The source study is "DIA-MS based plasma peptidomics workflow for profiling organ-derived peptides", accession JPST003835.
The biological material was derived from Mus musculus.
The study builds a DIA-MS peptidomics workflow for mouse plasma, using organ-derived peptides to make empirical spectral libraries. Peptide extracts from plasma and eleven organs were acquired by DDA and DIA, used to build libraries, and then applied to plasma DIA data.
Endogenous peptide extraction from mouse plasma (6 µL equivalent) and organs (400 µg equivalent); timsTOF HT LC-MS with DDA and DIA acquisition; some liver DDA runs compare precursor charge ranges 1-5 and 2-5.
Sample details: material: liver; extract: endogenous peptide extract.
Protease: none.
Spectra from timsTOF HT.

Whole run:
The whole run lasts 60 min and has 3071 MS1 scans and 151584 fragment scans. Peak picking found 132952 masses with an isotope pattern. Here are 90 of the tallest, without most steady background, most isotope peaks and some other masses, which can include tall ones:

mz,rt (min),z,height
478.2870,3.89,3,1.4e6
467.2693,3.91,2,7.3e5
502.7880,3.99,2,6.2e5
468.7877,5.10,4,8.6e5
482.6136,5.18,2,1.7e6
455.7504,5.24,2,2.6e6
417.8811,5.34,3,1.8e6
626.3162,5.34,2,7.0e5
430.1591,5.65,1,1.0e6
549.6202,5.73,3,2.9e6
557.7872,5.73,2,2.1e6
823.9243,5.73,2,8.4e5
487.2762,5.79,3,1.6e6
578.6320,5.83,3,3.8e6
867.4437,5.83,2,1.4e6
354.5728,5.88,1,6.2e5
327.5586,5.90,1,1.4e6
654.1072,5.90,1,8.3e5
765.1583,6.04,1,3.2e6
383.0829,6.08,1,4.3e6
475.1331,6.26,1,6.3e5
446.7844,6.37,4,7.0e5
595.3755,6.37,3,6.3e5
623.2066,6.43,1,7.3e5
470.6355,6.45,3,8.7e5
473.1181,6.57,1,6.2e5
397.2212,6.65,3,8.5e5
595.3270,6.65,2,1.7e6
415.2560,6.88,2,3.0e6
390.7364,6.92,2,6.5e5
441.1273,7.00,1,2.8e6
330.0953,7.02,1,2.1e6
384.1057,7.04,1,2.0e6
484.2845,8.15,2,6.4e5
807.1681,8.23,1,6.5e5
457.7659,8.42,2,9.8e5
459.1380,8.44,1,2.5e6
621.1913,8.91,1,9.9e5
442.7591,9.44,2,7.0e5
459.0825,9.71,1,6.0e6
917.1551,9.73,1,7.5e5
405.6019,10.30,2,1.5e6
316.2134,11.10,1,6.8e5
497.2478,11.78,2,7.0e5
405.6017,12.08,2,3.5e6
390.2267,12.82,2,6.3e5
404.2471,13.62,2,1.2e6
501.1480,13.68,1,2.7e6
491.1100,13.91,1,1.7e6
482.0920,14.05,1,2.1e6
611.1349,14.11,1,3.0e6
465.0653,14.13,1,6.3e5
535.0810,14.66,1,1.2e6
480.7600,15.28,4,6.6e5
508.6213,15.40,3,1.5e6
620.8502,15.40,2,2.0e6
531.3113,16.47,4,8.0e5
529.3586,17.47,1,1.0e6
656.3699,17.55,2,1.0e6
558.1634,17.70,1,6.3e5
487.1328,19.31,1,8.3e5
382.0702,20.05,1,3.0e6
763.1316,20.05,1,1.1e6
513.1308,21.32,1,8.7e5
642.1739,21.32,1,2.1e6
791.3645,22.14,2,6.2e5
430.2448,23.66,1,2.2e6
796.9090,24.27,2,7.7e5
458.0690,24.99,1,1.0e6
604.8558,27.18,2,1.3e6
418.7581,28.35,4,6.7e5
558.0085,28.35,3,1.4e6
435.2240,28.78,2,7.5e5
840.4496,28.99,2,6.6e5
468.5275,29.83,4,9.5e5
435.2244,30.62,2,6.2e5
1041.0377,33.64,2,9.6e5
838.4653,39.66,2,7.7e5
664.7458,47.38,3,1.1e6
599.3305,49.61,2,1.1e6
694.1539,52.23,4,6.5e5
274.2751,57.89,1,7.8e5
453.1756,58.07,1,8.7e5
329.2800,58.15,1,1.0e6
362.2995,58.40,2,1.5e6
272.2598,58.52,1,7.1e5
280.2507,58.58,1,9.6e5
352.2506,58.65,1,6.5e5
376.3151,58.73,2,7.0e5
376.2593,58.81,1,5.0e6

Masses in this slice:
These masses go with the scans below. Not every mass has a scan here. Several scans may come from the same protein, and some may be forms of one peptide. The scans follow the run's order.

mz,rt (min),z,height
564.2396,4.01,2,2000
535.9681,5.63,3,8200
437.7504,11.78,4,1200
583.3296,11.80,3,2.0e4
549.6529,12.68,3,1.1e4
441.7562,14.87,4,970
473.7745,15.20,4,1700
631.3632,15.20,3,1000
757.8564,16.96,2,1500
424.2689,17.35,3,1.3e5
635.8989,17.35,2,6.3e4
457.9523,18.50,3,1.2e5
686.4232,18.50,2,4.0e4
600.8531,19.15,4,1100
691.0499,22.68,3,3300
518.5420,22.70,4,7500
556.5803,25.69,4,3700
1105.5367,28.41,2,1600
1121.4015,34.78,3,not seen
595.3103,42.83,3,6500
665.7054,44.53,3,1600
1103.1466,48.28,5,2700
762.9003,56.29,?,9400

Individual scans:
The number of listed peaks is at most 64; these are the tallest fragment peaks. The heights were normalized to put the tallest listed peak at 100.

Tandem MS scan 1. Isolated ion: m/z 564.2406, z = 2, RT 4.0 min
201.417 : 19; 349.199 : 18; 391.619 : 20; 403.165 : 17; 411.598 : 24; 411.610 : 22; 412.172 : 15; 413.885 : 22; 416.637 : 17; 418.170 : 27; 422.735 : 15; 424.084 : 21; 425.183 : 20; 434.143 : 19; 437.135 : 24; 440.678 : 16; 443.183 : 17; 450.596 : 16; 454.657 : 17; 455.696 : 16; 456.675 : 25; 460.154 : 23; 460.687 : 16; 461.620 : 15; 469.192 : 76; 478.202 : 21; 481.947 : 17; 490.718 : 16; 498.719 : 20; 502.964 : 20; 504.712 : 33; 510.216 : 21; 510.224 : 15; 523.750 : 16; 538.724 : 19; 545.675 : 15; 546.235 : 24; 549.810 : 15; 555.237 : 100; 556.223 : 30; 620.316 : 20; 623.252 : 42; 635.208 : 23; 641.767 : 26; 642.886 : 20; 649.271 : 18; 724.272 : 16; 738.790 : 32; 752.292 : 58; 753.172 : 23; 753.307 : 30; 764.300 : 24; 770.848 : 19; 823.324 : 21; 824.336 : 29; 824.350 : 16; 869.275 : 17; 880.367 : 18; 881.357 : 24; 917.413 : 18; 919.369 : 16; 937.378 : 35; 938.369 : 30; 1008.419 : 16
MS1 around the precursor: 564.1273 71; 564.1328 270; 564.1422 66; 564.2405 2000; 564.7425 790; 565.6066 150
Putative IDs:
* GGHGEAGGEAGGAT | 90%
Peaks accounted for:
- 623.252: b(8)
- 752.292: b(9)
- 823.324: b(10)
- 412.172: b(10)²⁺
- 880.367: b(11)
- 440.678: b(11)²⁺
- 937.378: b(12)
- 469.192: b(12)²⁺
- 1008.419: b(13)
- 504.712: b(13)²⁺
- 403.165: b(10)-H2O²⁺
- 919.369: b(12)-H2O
- 555.237: parent-H2O²⁺

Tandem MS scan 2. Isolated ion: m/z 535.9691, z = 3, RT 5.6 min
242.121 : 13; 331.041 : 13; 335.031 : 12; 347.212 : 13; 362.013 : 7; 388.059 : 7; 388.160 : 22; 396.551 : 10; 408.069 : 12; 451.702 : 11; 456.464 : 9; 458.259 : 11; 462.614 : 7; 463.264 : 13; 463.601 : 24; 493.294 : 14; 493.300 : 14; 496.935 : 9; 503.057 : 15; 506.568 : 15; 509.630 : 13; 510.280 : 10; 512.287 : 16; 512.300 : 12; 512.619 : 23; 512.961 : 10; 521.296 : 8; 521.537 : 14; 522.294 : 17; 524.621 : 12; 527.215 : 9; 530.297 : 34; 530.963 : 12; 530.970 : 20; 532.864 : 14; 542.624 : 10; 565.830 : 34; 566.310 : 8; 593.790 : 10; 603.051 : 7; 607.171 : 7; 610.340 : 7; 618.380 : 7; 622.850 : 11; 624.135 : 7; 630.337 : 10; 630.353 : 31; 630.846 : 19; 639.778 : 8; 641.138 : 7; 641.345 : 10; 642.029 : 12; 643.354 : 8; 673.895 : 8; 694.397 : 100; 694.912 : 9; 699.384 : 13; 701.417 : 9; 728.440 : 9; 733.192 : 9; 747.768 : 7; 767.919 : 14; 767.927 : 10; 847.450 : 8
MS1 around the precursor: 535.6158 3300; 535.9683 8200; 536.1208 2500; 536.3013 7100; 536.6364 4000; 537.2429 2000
Putative IDs:
* AFKEKRPPRYKGE | 90%
Peaks accounted for:
- 565.830: y(9)²⁺
- 630.353: y(10)²⁺
- 694.397: y(11)²⁺
- 767.927: y(12)²⁺
- 347.212: b(3)
- 701.417: b(11)²⁺
- 530.297: parent-NH3³⁺

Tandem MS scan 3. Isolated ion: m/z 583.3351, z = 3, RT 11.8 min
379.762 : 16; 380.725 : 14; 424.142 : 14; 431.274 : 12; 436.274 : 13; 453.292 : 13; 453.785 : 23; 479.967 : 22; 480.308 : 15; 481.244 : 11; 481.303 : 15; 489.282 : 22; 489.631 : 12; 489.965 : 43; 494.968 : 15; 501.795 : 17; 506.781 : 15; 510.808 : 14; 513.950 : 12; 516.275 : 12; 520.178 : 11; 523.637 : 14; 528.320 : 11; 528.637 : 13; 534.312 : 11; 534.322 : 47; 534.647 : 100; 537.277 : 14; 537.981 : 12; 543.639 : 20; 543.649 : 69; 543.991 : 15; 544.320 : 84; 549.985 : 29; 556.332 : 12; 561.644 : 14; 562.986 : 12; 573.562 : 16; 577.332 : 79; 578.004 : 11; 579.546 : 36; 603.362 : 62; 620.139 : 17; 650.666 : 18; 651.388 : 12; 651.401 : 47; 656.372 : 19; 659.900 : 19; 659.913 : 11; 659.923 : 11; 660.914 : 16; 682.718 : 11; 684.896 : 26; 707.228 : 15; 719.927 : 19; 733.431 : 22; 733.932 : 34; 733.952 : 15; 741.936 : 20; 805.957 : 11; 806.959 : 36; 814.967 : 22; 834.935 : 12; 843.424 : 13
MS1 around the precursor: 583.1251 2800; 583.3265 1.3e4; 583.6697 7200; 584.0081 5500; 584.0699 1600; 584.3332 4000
Putative IDs:
* HLRKLEKDGKIFYT | 99%
Peaks accounted for:
- 843.424: y(7)
- 805.957: y(13)²⁺
- 453.292: b(7)²⁺
- 510.808: b(8)²⁺
- 603.362: b(10)²⁺
- 659.900: b(11)²⁺
- 733.431: b(12)²⁺
- 814.967: b(13)²⁺
- 380.725: b(6)-NH3²⁺
- 501.795: b(8)-H2O²⁺
- 651.388: b(11)-NH3²⁺
- 577.332: parent-H2O³⁺
- 733.932: b(12)²⁺ isotope

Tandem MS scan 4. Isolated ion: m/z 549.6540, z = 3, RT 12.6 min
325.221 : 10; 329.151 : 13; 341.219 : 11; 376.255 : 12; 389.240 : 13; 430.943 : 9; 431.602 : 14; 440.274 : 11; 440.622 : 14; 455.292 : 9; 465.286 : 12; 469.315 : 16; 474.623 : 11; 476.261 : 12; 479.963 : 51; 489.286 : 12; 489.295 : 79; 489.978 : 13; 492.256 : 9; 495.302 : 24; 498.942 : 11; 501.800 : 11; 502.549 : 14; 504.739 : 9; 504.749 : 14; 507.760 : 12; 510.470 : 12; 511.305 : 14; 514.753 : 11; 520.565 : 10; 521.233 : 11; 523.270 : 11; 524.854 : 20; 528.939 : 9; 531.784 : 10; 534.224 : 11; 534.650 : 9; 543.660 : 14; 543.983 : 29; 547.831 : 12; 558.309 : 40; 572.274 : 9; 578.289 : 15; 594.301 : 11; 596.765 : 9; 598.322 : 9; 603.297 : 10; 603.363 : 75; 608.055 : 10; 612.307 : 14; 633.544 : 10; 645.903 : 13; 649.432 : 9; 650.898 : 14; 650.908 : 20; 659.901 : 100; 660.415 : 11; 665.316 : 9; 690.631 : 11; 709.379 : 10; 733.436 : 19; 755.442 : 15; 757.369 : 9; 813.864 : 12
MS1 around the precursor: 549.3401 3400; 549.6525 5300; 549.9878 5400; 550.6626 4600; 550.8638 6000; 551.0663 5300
Against scan 3, the neutral mass is about 101.04 Da lighter. Shared peaks include that scan's b(10)²⁺, b(11)²⁺ and b(12)²⁺. Shifted by that mass, divided by the ion's charge: that scan's y(13)²⁺ to 755.442 (y(12)²⁺ here).
Putative IDs:
* HLRKLEKDGKIFY | 90%
Peaks accounted for:
- 329.151: y(2)
- 755.442: y(12)²⁺
- 389.240: b(6)²⁺
- 603.363: b(10)²⁺
- 659.901: b(11)²⁺
- 733.436: b(12)²⁺
- 501.800: b(8)-H2O²⁺
- 650.898: b(11)-H2O²⁺

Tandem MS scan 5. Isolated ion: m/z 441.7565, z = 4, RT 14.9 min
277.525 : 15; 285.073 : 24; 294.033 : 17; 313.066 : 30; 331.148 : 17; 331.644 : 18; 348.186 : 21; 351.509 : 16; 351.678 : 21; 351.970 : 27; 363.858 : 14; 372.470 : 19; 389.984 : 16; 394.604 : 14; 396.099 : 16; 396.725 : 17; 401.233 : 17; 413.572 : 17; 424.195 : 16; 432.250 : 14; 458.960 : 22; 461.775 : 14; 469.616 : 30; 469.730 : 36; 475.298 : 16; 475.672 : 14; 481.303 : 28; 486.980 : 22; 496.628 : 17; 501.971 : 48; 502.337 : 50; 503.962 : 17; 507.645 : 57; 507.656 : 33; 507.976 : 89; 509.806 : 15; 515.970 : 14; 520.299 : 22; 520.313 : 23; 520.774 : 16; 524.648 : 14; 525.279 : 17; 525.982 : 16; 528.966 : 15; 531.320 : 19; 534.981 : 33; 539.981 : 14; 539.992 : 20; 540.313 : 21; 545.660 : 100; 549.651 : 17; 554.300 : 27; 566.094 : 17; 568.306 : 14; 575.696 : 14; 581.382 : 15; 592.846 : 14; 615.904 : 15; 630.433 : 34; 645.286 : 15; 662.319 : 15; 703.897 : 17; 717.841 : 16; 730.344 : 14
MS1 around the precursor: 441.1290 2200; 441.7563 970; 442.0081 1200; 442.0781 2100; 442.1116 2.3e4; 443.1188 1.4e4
Putative IDs:
* (ac)-SNPGGRRNGPVKLRLT | 90%
Peaks accounted for:
- 502.337: y(4)
- 630.433: y(5)
- 475.298: y(13)³⁺
- 507.645: y(14)³⁺
- 545.660: y(15)³⁺
- 469.730: b(9)²⁺
- 507.976: y(14)³⁺ isotope

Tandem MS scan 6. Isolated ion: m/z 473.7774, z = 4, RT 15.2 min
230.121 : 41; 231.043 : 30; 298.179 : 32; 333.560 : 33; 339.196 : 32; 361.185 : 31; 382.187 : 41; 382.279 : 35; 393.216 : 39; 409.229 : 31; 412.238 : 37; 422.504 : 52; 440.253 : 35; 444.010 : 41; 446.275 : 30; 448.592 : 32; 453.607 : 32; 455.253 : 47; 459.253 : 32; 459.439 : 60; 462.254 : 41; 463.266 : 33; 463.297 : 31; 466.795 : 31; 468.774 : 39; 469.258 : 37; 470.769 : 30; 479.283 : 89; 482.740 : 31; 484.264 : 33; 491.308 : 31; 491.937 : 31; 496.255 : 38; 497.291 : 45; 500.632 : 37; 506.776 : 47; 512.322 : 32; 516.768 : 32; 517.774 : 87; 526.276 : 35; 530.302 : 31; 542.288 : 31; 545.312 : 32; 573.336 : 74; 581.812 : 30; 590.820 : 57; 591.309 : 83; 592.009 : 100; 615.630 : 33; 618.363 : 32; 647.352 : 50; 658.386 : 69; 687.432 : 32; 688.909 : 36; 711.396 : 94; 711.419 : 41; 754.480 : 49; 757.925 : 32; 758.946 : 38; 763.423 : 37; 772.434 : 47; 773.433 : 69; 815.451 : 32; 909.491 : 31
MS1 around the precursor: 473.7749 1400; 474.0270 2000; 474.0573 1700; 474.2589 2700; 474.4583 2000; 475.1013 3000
Putative IDs:
* TQLKKLAEAHNERLLQ | 90%
Peaks accounted for:
- 658.386: y(5)
- 772.434: y(6)
- 909.491: y(7)
- 455.253: y(7)²⁺
- 647.352: y(11)²⁺
- 711.396: y(12)²⁺
- 412.238: b(11)³⁺
- 512.322: y(4)-NH3
- 581.812: y(10)-H2O²⁺

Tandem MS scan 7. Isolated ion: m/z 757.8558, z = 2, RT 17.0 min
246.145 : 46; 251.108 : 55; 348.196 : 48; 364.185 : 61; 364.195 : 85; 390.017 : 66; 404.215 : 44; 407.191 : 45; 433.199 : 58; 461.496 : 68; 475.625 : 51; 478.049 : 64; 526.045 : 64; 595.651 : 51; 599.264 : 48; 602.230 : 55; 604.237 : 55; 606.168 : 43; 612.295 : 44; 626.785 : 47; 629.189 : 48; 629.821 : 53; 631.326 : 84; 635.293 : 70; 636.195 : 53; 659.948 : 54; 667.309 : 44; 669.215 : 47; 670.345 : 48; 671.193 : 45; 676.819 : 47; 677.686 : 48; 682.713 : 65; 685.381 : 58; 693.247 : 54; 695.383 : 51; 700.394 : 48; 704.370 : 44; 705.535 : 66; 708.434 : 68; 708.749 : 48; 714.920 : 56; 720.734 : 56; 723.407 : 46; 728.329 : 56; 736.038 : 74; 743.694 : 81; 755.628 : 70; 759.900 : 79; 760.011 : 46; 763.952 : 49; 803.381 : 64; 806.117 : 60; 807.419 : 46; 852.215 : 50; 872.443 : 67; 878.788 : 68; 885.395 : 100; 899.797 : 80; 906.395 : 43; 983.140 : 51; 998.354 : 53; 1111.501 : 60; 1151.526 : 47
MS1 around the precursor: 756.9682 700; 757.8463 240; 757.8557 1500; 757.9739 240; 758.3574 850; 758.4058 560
Putative IDs:
* SYIYDKDPEGTVQ | 90%
Peaks accounted for:
- 246.145: y(2)
- 404.215: y(4)
- 1151.526: y(10)
- 364.185: b(3)
- 885.395: b(7)
- 1111.501: b(9)
- 635.293: b(11)²⁺
- 612.295: y(6)-H2O

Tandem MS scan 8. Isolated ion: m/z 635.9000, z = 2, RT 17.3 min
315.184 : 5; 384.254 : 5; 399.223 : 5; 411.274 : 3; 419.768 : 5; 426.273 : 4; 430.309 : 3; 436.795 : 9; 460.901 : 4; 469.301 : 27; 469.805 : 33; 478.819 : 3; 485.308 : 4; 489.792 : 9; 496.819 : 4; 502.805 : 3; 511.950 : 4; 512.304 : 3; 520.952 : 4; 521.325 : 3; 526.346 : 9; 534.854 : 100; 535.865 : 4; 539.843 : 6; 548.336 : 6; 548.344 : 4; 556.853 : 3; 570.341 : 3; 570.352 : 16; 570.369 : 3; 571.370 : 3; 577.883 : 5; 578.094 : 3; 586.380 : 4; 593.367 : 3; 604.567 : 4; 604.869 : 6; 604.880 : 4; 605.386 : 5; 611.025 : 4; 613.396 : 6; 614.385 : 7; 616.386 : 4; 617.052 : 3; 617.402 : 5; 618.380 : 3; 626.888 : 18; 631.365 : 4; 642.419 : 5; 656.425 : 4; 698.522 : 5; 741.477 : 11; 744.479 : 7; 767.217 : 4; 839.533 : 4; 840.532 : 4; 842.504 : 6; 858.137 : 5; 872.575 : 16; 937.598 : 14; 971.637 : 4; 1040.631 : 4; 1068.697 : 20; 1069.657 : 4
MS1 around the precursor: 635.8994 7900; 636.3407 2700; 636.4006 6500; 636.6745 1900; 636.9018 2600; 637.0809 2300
Putative IDs:
* TTPVKKWKAVL | 99%
Peaks accounted for:
- 430.309: y(4)
- 616.386: y(5)
- 744.479: y(6)
- 872.575: y(7)
- 436.795: y(7)²⁺
- 971.637: y(8)
- 1068.697: y(9)
- 534.854: y(9)²⁺
- 399.223: b(4)
- 1040.631: b(9)
- 570.352: b(10)²⁺
- 526.346: y(9)-NH3²⁺
- 512.304: b(9)-NH3²⁺
- 626.888: parent-H2O²⁺
- 315.184: internal KW
- 426.273: internal TPVK
- 571.370: internal KKWK

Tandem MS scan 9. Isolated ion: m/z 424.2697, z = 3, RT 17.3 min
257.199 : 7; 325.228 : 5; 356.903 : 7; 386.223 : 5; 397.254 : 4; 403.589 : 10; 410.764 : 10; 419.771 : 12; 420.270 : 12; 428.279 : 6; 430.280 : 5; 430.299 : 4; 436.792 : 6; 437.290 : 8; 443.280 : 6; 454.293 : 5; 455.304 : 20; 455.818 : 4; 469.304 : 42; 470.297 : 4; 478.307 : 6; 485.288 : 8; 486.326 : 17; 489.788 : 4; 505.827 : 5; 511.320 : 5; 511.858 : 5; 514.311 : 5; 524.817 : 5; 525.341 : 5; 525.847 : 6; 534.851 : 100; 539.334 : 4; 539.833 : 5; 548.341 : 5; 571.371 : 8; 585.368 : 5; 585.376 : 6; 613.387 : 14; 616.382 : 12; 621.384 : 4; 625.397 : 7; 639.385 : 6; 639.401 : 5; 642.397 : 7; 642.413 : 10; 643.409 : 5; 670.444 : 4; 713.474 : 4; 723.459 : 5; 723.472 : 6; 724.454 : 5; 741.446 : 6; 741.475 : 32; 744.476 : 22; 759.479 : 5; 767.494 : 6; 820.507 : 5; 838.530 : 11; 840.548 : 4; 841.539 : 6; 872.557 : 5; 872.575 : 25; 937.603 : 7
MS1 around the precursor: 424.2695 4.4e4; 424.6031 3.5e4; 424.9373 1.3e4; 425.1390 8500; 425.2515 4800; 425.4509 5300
Same neutral mass as scan 8, in a different charge state and at about the same time. The peaks in common include that scan's y(4), y(5), y(6), y(7), y(7)²⁺ and y(9)²⁺.
Putative IDs:
* TTPVKKWKAVL | 99%
Peaks accounted for:
- 430.299: y(4)
- 616.382: y(5)
- 744.476: y(6)
- 872.575: y(7)
- 436.792: y(7)²⁺
- 486.326: y(8)²⁺
- 534.851: y(9)²⁺
- 356.903: y(9)³⁺
- 585.376: y(10)²⁺
- 428.279: y(7)-NH3²⁺
- 386.223: internal WKA
- 443.280: internal KKW
- 485.288: internal WKAV
- 514.311: internal KWKA
- 571.371: internal KKWK
- 639.401: internal PVKKW
- 767.494: internal PVKKWK

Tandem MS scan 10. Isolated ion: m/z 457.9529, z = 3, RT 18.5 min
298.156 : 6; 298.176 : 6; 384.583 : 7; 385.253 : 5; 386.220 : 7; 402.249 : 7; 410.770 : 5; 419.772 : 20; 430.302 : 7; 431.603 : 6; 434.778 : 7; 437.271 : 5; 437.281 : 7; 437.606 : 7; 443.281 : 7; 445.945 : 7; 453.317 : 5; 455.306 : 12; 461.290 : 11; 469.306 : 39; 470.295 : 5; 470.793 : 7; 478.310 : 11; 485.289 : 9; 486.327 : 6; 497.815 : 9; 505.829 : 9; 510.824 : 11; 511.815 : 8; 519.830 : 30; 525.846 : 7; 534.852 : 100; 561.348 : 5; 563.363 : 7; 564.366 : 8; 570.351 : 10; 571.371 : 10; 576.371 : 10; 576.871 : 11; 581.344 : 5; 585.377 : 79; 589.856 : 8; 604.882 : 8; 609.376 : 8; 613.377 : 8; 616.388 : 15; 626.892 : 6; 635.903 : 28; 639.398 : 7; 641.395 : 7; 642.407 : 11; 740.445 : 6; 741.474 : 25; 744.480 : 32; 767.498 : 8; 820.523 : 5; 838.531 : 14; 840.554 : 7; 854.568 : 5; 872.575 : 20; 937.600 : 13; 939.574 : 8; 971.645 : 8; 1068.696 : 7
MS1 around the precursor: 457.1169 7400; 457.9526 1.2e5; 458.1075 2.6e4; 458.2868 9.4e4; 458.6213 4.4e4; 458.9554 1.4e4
Compared with scan 9, the neutral mass is about 101.05 Da heavier. Recurring here: that scan's y(4), y(5), y(6), y(7), y(8)²⁺, y(9)²⁺ and y(10)²⁺.
Putative IDs:
* TTTPVKKWKAVL | 99%
Peaks accounted for:
- 430.302: y(4)
- 616.388: y(5)
- 744.480: y(6)
- 872.575: y(7)
- 971.645: y(8)
- 486.327: y(8)²⁺
- 1068.696: y(9)
- 534.852: y(9)²⁺
- 585.377: y(10)²⁺
- 635.903: y(11)²⁺
- 576.371: y(10)-H2O²⁺
- 626.892: y(11)-H2O²⁺
- 298.176: internal TPV
- 386.220: internal WKA
- 443.281: internal KKW
- 453.317: internal PVKK
- 485.289: internal WKAV
- 571.371: internal KKWK
- 639.398: internal PVKKW
- 767.498: internal PVKKWK
- 576.871: y(10)-H2O²⁺ isotope

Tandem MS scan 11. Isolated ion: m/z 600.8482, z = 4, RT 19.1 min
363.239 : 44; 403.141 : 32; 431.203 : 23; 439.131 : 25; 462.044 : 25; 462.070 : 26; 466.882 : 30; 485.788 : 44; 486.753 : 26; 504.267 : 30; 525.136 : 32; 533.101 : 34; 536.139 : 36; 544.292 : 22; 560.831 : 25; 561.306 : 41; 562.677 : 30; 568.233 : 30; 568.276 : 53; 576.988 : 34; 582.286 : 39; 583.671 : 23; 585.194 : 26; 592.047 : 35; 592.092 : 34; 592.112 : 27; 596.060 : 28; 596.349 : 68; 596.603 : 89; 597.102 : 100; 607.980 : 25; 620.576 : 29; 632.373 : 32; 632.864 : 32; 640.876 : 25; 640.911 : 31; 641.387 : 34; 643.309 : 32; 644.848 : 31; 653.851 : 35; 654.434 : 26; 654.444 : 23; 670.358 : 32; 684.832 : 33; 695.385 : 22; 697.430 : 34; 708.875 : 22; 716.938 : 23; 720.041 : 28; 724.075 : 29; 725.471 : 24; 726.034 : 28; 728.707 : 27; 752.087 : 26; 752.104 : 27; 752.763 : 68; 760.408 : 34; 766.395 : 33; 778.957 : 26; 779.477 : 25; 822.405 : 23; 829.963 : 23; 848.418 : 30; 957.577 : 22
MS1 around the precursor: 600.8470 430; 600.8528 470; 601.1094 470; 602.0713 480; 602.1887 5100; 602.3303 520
Putative IDs:
* EYRLPGKYIQGLEKAPKPGKK | 90%
Peaks accounted for:
- 654.434: y(6)
- 725.471: y(7)
- 363.239: y(7)²⁺
- 640.876: y(12)²⁺
- 697.430: y(13)²⁺
- 778.957: y(14)²⁺
- 504.267: b(8)²⁺
- 752.087: b(20)³⁺
- 632.373: y(12)-NH3²⁺
- 431.203: b(3)-H2O
- 544.292: b(4)-H2O
- 644.848: b(11)-NH3²⁺
- 829.963: b(14)-NH3²⁺
- 596.349: parent-H2O⁴⁺
- 596.603: parent-NH3⁴⁺

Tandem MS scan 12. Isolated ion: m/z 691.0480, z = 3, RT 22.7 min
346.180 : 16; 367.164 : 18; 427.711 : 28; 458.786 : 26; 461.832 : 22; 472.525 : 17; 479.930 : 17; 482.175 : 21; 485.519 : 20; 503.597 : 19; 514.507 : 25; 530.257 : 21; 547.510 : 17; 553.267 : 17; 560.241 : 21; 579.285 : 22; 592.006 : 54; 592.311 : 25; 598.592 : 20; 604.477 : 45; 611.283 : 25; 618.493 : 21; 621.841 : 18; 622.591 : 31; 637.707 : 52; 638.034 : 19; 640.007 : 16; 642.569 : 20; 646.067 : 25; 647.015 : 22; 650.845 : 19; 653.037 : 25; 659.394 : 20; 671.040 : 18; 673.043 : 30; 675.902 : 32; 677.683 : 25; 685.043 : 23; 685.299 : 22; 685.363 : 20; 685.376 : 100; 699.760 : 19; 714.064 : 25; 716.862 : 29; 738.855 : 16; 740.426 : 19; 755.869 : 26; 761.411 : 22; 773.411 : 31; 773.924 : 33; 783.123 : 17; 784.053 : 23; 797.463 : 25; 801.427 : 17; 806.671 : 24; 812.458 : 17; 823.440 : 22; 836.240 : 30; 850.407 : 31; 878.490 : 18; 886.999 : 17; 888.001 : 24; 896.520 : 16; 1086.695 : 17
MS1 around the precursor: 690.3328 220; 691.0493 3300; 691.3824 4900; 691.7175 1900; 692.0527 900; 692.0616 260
Putative IDs:
* (ac)-AGKKVLIVYAHQEPKSFN | 90%
Peaks accounted for:
- 367.164: y(3)
- 592.311: y(5)
- 716.862: y(12)²⁺
- 773.411: y(13)²⁺
- 886.999: y(15)²⁺
- 675.902: b(12)²⁺
- 740.426: b(13)²⁺
- 896.520: b(16)²⁺
- 878.490: y(15)-NH3²⁺
- 888.001: b(16)-NH3²⁺
- 685.043: parent-H2O³⁺
- 685.376: parent-NH3³⁺

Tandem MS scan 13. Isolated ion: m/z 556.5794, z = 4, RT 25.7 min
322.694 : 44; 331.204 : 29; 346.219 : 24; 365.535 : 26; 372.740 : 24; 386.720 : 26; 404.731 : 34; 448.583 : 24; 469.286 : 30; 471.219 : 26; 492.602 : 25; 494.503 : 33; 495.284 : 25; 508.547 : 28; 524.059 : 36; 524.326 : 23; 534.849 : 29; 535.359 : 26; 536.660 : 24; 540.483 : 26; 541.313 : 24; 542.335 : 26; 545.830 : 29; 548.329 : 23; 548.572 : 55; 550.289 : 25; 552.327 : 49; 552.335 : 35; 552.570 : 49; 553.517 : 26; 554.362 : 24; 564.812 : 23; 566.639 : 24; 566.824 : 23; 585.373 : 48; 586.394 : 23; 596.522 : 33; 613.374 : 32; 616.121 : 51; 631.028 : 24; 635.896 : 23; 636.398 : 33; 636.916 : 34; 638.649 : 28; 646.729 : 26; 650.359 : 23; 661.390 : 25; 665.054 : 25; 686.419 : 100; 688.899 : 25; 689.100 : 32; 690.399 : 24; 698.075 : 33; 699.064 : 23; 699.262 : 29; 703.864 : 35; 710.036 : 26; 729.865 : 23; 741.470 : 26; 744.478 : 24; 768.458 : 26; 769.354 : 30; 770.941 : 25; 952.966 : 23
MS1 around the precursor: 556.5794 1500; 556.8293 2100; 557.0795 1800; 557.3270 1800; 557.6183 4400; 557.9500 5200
Relative to scan 10, this peptide measures about 851.45 Da heavier. Recurring here: scan 10's y(6), y(9)²⁺, y(10)²⁺ and y(11)²⁺.
Putative IDs:
* KDGKIFYTTTPVKKWKAVL | 99%
Peaks accounted for:
- 744.478: y(6)
- 372.740: y(6)²⁺
- 534.849: y(9)²⁺
- 585.373: y(10)²⁺
- 635.896: y(11)²⁺
- 686.419: y(12)²⁺
- 699.064: y(18)³⁺
- 542.335: b(5)
- 665.054: b(17)³⁺
- 698.075: b(18)³⁺
- 524.326: b(5)-H2O
- 552.327: parent-NH3⁴⁺
- 636.398: y(11)²⁺ isotope

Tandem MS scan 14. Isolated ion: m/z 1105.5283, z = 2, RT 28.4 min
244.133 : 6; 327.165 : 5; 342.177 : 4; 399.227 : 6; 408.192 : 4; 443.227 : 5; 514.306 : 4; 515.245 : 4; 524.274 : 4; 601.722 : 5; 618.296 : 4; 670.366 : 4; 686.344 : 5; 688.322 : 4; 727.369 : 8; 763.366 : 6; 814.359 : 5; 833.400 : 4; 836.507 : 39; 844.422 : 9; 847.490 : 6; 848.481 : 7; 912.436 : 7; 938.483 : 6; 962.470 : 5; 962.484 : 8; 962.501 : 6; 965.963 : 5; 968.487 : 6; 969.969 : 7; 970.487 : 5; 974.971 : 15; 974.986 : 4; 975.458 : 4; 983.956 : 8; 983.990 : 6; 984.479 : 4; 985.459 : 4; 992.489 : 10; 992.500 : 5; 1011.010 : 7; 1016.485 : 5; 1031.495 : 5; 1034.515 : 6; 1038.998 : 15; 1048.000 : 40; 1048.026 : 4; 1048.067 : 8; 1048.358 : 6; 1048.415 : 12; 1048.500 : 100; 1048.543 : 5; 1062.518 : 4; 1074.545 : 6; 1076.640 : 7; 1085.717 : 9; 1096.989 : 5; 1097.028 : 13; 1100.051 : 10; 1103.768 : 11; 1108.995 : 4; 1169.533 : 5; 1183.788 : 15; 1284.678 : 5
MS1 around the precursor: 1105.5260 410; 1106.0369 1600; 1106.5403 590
Putative IDs:
* VNTGAVGSYIYDKDPEGTVQP | 90%
Peaks accounted for:
- 244.133: y(2)
- 727.369: y(7)
- 970.487: y(9)
- 443.227: b(5)
- 686.344: b(8)
- 962.501: b(10)
- 983.990: b(19)²⁺
- 1048.000: b(20)²⁺
- 524.274: b(6)-H2O
- 974.971: b(19)-H2O²⁺
- 975.458: b(19)-NH3²⁺
- 1038.998: b(20)-H2O²⁺
- 1097.028: parent-NH3²⁺

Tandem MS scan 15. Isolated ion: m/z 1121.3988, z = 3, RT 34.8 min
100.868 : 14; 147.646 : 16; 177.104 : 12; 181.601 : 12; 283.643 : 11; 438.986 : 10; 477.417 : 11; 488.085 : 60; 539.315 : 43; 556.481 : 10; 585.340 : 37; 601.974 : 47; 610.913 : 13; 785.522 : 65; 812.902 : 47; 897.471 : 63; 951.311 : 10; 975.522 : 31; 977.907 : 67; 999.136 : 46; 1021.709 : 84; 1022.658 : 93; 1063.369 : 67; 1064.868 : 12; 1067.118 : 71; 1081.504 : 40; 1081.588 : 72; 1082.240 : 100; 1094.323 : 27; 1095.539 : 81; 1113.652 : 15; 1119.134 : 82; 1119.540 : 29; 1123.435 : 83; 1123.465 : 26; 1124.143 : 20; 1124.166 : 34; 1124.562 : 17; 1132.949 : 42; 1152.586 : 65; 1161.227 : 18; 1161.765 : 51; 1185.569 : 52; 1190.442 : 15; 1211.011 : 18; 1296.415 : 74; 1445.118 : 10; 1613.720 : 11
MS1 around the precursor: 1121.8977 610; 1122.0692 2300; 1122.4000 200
Putative IDs: not identified

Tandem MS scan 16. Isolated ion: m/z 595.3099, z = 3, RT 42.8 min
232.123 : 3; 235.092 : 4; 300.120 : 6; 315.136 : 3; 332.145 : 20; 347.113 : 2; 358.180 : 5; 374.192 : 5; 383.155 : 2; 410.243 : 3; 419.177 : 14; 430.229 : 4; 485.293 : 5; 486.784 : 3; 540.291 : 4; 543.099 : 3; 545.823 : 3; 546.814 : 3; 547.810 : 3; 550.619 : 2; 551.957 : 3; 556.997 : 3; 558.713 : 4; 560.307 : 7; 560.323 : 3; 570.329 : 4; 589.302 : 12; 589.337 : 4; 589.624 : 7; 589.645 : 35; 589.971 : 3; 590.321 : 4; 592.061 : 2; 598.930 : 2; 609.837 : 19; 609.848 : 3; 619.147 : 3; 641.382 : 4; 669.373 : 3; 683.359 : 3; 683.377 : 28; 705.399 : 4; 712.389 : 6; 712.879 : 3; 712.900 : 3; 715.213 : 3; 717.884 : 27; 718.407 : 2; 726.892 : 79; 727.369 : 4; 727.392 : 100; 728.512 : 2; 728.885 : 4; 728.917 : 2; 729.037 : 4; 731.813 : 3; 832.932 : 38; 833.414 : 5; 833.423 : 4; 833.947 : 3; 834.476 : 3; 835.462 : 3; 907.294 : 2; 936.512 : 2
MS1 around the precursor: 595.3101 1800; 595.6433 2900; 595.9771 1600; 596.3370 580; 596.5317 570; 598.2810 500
Putative IDs:
* RRPSTFNLFVFSPDT | 99%
Peaks accounted for:
- 235.092: y(2)
- 332.145: y(3)
- 419.177: y(4)
- 430.229: b(7)²⁺
- 560.307: b(9)²⁺
- 609.837: b(10)²⁺
- 683.377: b(11)²⁺
- 726.892: b(12)²⁺
- 832.932: b(14)²⁺
- 727.392: b(6)-H2O
- 717.884: b(12)-H2O²⁺
- 589.302: parent-H2O³⁺
- 300.120: internal SPD

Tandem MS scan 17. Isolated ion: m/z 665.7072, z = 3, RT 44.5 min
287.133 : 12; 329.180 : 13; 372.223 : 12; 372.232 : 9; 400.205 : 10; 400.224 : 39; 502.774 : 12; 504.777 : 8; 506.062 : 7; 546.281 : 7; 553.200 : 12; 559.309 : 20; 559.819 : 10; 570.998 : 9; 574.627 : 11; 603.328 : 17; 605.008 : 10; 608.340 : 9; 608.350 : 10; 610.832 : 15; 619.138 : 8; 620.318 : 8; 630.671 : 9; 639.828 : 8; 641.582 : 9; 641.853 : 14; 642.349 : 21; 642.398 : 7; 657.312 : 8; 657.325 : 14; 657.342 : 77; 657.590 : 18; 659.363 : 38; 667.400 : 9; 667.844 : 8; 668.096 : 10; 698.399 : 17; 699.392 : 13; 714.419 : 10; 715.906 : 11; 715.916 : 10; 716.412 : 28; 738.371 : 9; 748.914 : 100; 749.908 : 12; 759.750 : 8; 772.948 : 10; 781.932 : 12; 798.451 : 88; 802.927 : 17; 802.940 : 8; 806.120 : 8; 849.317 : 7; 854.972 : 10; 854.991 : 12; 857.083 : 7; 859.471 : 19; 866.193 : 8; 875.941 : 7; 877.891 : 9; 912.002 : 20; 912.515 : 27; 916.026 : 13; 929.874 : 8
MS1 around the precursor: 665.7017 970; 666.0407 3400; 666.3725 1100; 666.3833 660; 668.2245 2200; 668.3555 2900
Putative IDs:
* ATNLVTLPNSRGEHLLLF | 90%
Peaks accounted for:
- 642.398: y(5)
- 641.853: y(11)²⁺
- 698.399: y(12)²⁺
- 748.914: y(13)²⁺
- 798.451: y(14)²⁺
- 854.991: y(15)²⁺
- 912.002: y(16)²⁺
- 287.133: b(3)
- 400.224: b(4)
- 372.223: a(4)
- 329.180: internal TNL

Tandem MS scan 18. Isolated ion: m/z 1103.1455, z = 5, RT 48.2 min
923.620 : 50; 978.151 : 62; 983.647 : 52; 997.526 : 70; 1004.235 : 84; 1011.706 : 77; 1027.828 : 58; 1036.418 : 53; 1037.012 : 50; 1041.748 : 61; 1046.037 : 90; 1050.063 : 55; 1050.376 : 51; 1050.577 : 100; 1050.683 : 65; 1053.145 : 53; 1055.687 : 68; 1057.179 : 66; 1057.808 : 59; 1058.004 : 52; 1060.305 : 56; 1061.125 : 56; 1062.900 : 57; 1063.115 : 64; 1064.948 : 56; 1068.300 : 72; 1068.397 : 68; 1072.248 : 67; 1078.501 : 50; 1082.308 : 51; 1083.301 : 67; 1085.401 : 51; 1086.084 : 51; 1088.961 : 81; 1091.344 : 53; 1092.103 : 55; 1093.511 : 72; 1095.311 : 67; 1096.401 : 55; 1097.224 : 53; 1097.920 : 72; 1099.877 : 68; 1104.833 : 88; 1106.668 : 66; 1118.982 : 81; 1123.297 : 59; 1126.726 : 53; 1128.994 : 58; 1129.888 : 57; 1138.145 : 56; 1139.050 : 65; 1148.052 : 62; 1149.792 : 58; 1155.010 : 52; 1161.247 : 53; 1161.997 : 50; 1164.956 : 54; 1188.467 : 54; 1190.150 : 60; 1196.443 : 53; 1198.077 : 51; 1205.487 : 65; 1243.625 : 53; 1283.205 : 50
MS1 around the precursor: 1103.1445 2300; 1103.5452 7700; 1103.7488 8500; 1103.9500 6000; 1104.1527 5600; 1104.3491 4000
Putative IDs: unassigned

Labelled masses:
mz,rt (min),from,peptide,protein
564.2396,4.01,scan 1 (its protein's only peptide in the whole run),GGHGEAGGEAGGAT,Timm29 (rests on one peptide)
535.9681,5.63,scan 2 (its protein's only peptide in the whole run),AFKEKRPPRYKGE,Auh (rests on one peptide)
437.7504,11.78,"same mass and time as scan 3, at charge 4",HLRKLEKDGKIFYT,Lactb2
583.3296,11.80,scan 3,HLRKLEKDGKIFYT,Lactb2
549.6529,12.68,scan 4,HLRKLEKDGKIFY,Lactb2
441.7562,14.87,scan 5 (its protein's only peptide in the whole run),(ac)-SNPGGRRNGPVKLRLT,Smurf2 (rests on one peptide)
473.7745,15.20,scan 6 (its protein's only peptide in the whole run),TQLKKLAEAHNERLLQ,Sepsecs (rests on one peptide)
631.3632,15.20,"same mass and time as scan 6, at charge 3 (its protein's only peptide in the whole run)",TQLKKLAEAHNERLLQ,Sepsecs (rests on one peptide)
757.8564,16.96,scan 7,SYIYDKDPEGTVQ,Crip2
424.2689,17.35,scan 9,TTPVKKWKAVL,Lactb2
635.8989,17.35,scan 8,TTPVKKWKAVL,Lactb2
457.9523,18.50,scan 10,TTTPVKKWKAVL,Lactb2
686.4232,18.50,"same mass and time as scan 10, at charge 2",TTTPVKKWKAVL,Lactb2
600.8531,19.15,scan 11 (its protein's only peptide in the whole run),EYRLPGKYIQGLEKAPKPGKK,Eif2d (rests on one peptide)
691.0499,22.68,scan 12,(ac)-AGKKVLIVYAHQEPKSFN,Nqo2
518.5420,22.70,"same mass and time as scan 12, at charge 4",(ac)-AGKKVLIVYAHQEPKSFN,Nqo2
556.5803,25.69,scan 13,KDGKIFYTTTPVKKWKAVL,Lactb2
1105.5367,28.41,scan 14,VNTGAVGSYIYDKDPEGTVQP,Crip2
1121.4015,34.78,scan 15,unassigned,-
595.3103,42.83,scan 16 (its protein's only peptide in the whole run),RRPSTFNLFVFSPDT,Idua (rests on one peptide)
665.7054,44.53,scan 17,ATNLVTLPNSRGEHLLLF,Ubr5
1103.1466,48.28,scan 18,unassigned,-
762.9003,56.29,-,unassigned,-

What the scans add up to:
- Scans 3, 4, 8, 9, 10 and 13: 5 peptides of Endoribonuclease LACTB2 (Lactb2, Q99KR3). These scans cover residues 264-288 of its 288 residues.
- Scans 7 and 14: 2 peptides of Cysteine-rich protein 2 (Crip2, Q9DCT8). These scans cover residues 188-208 of its 208 residues.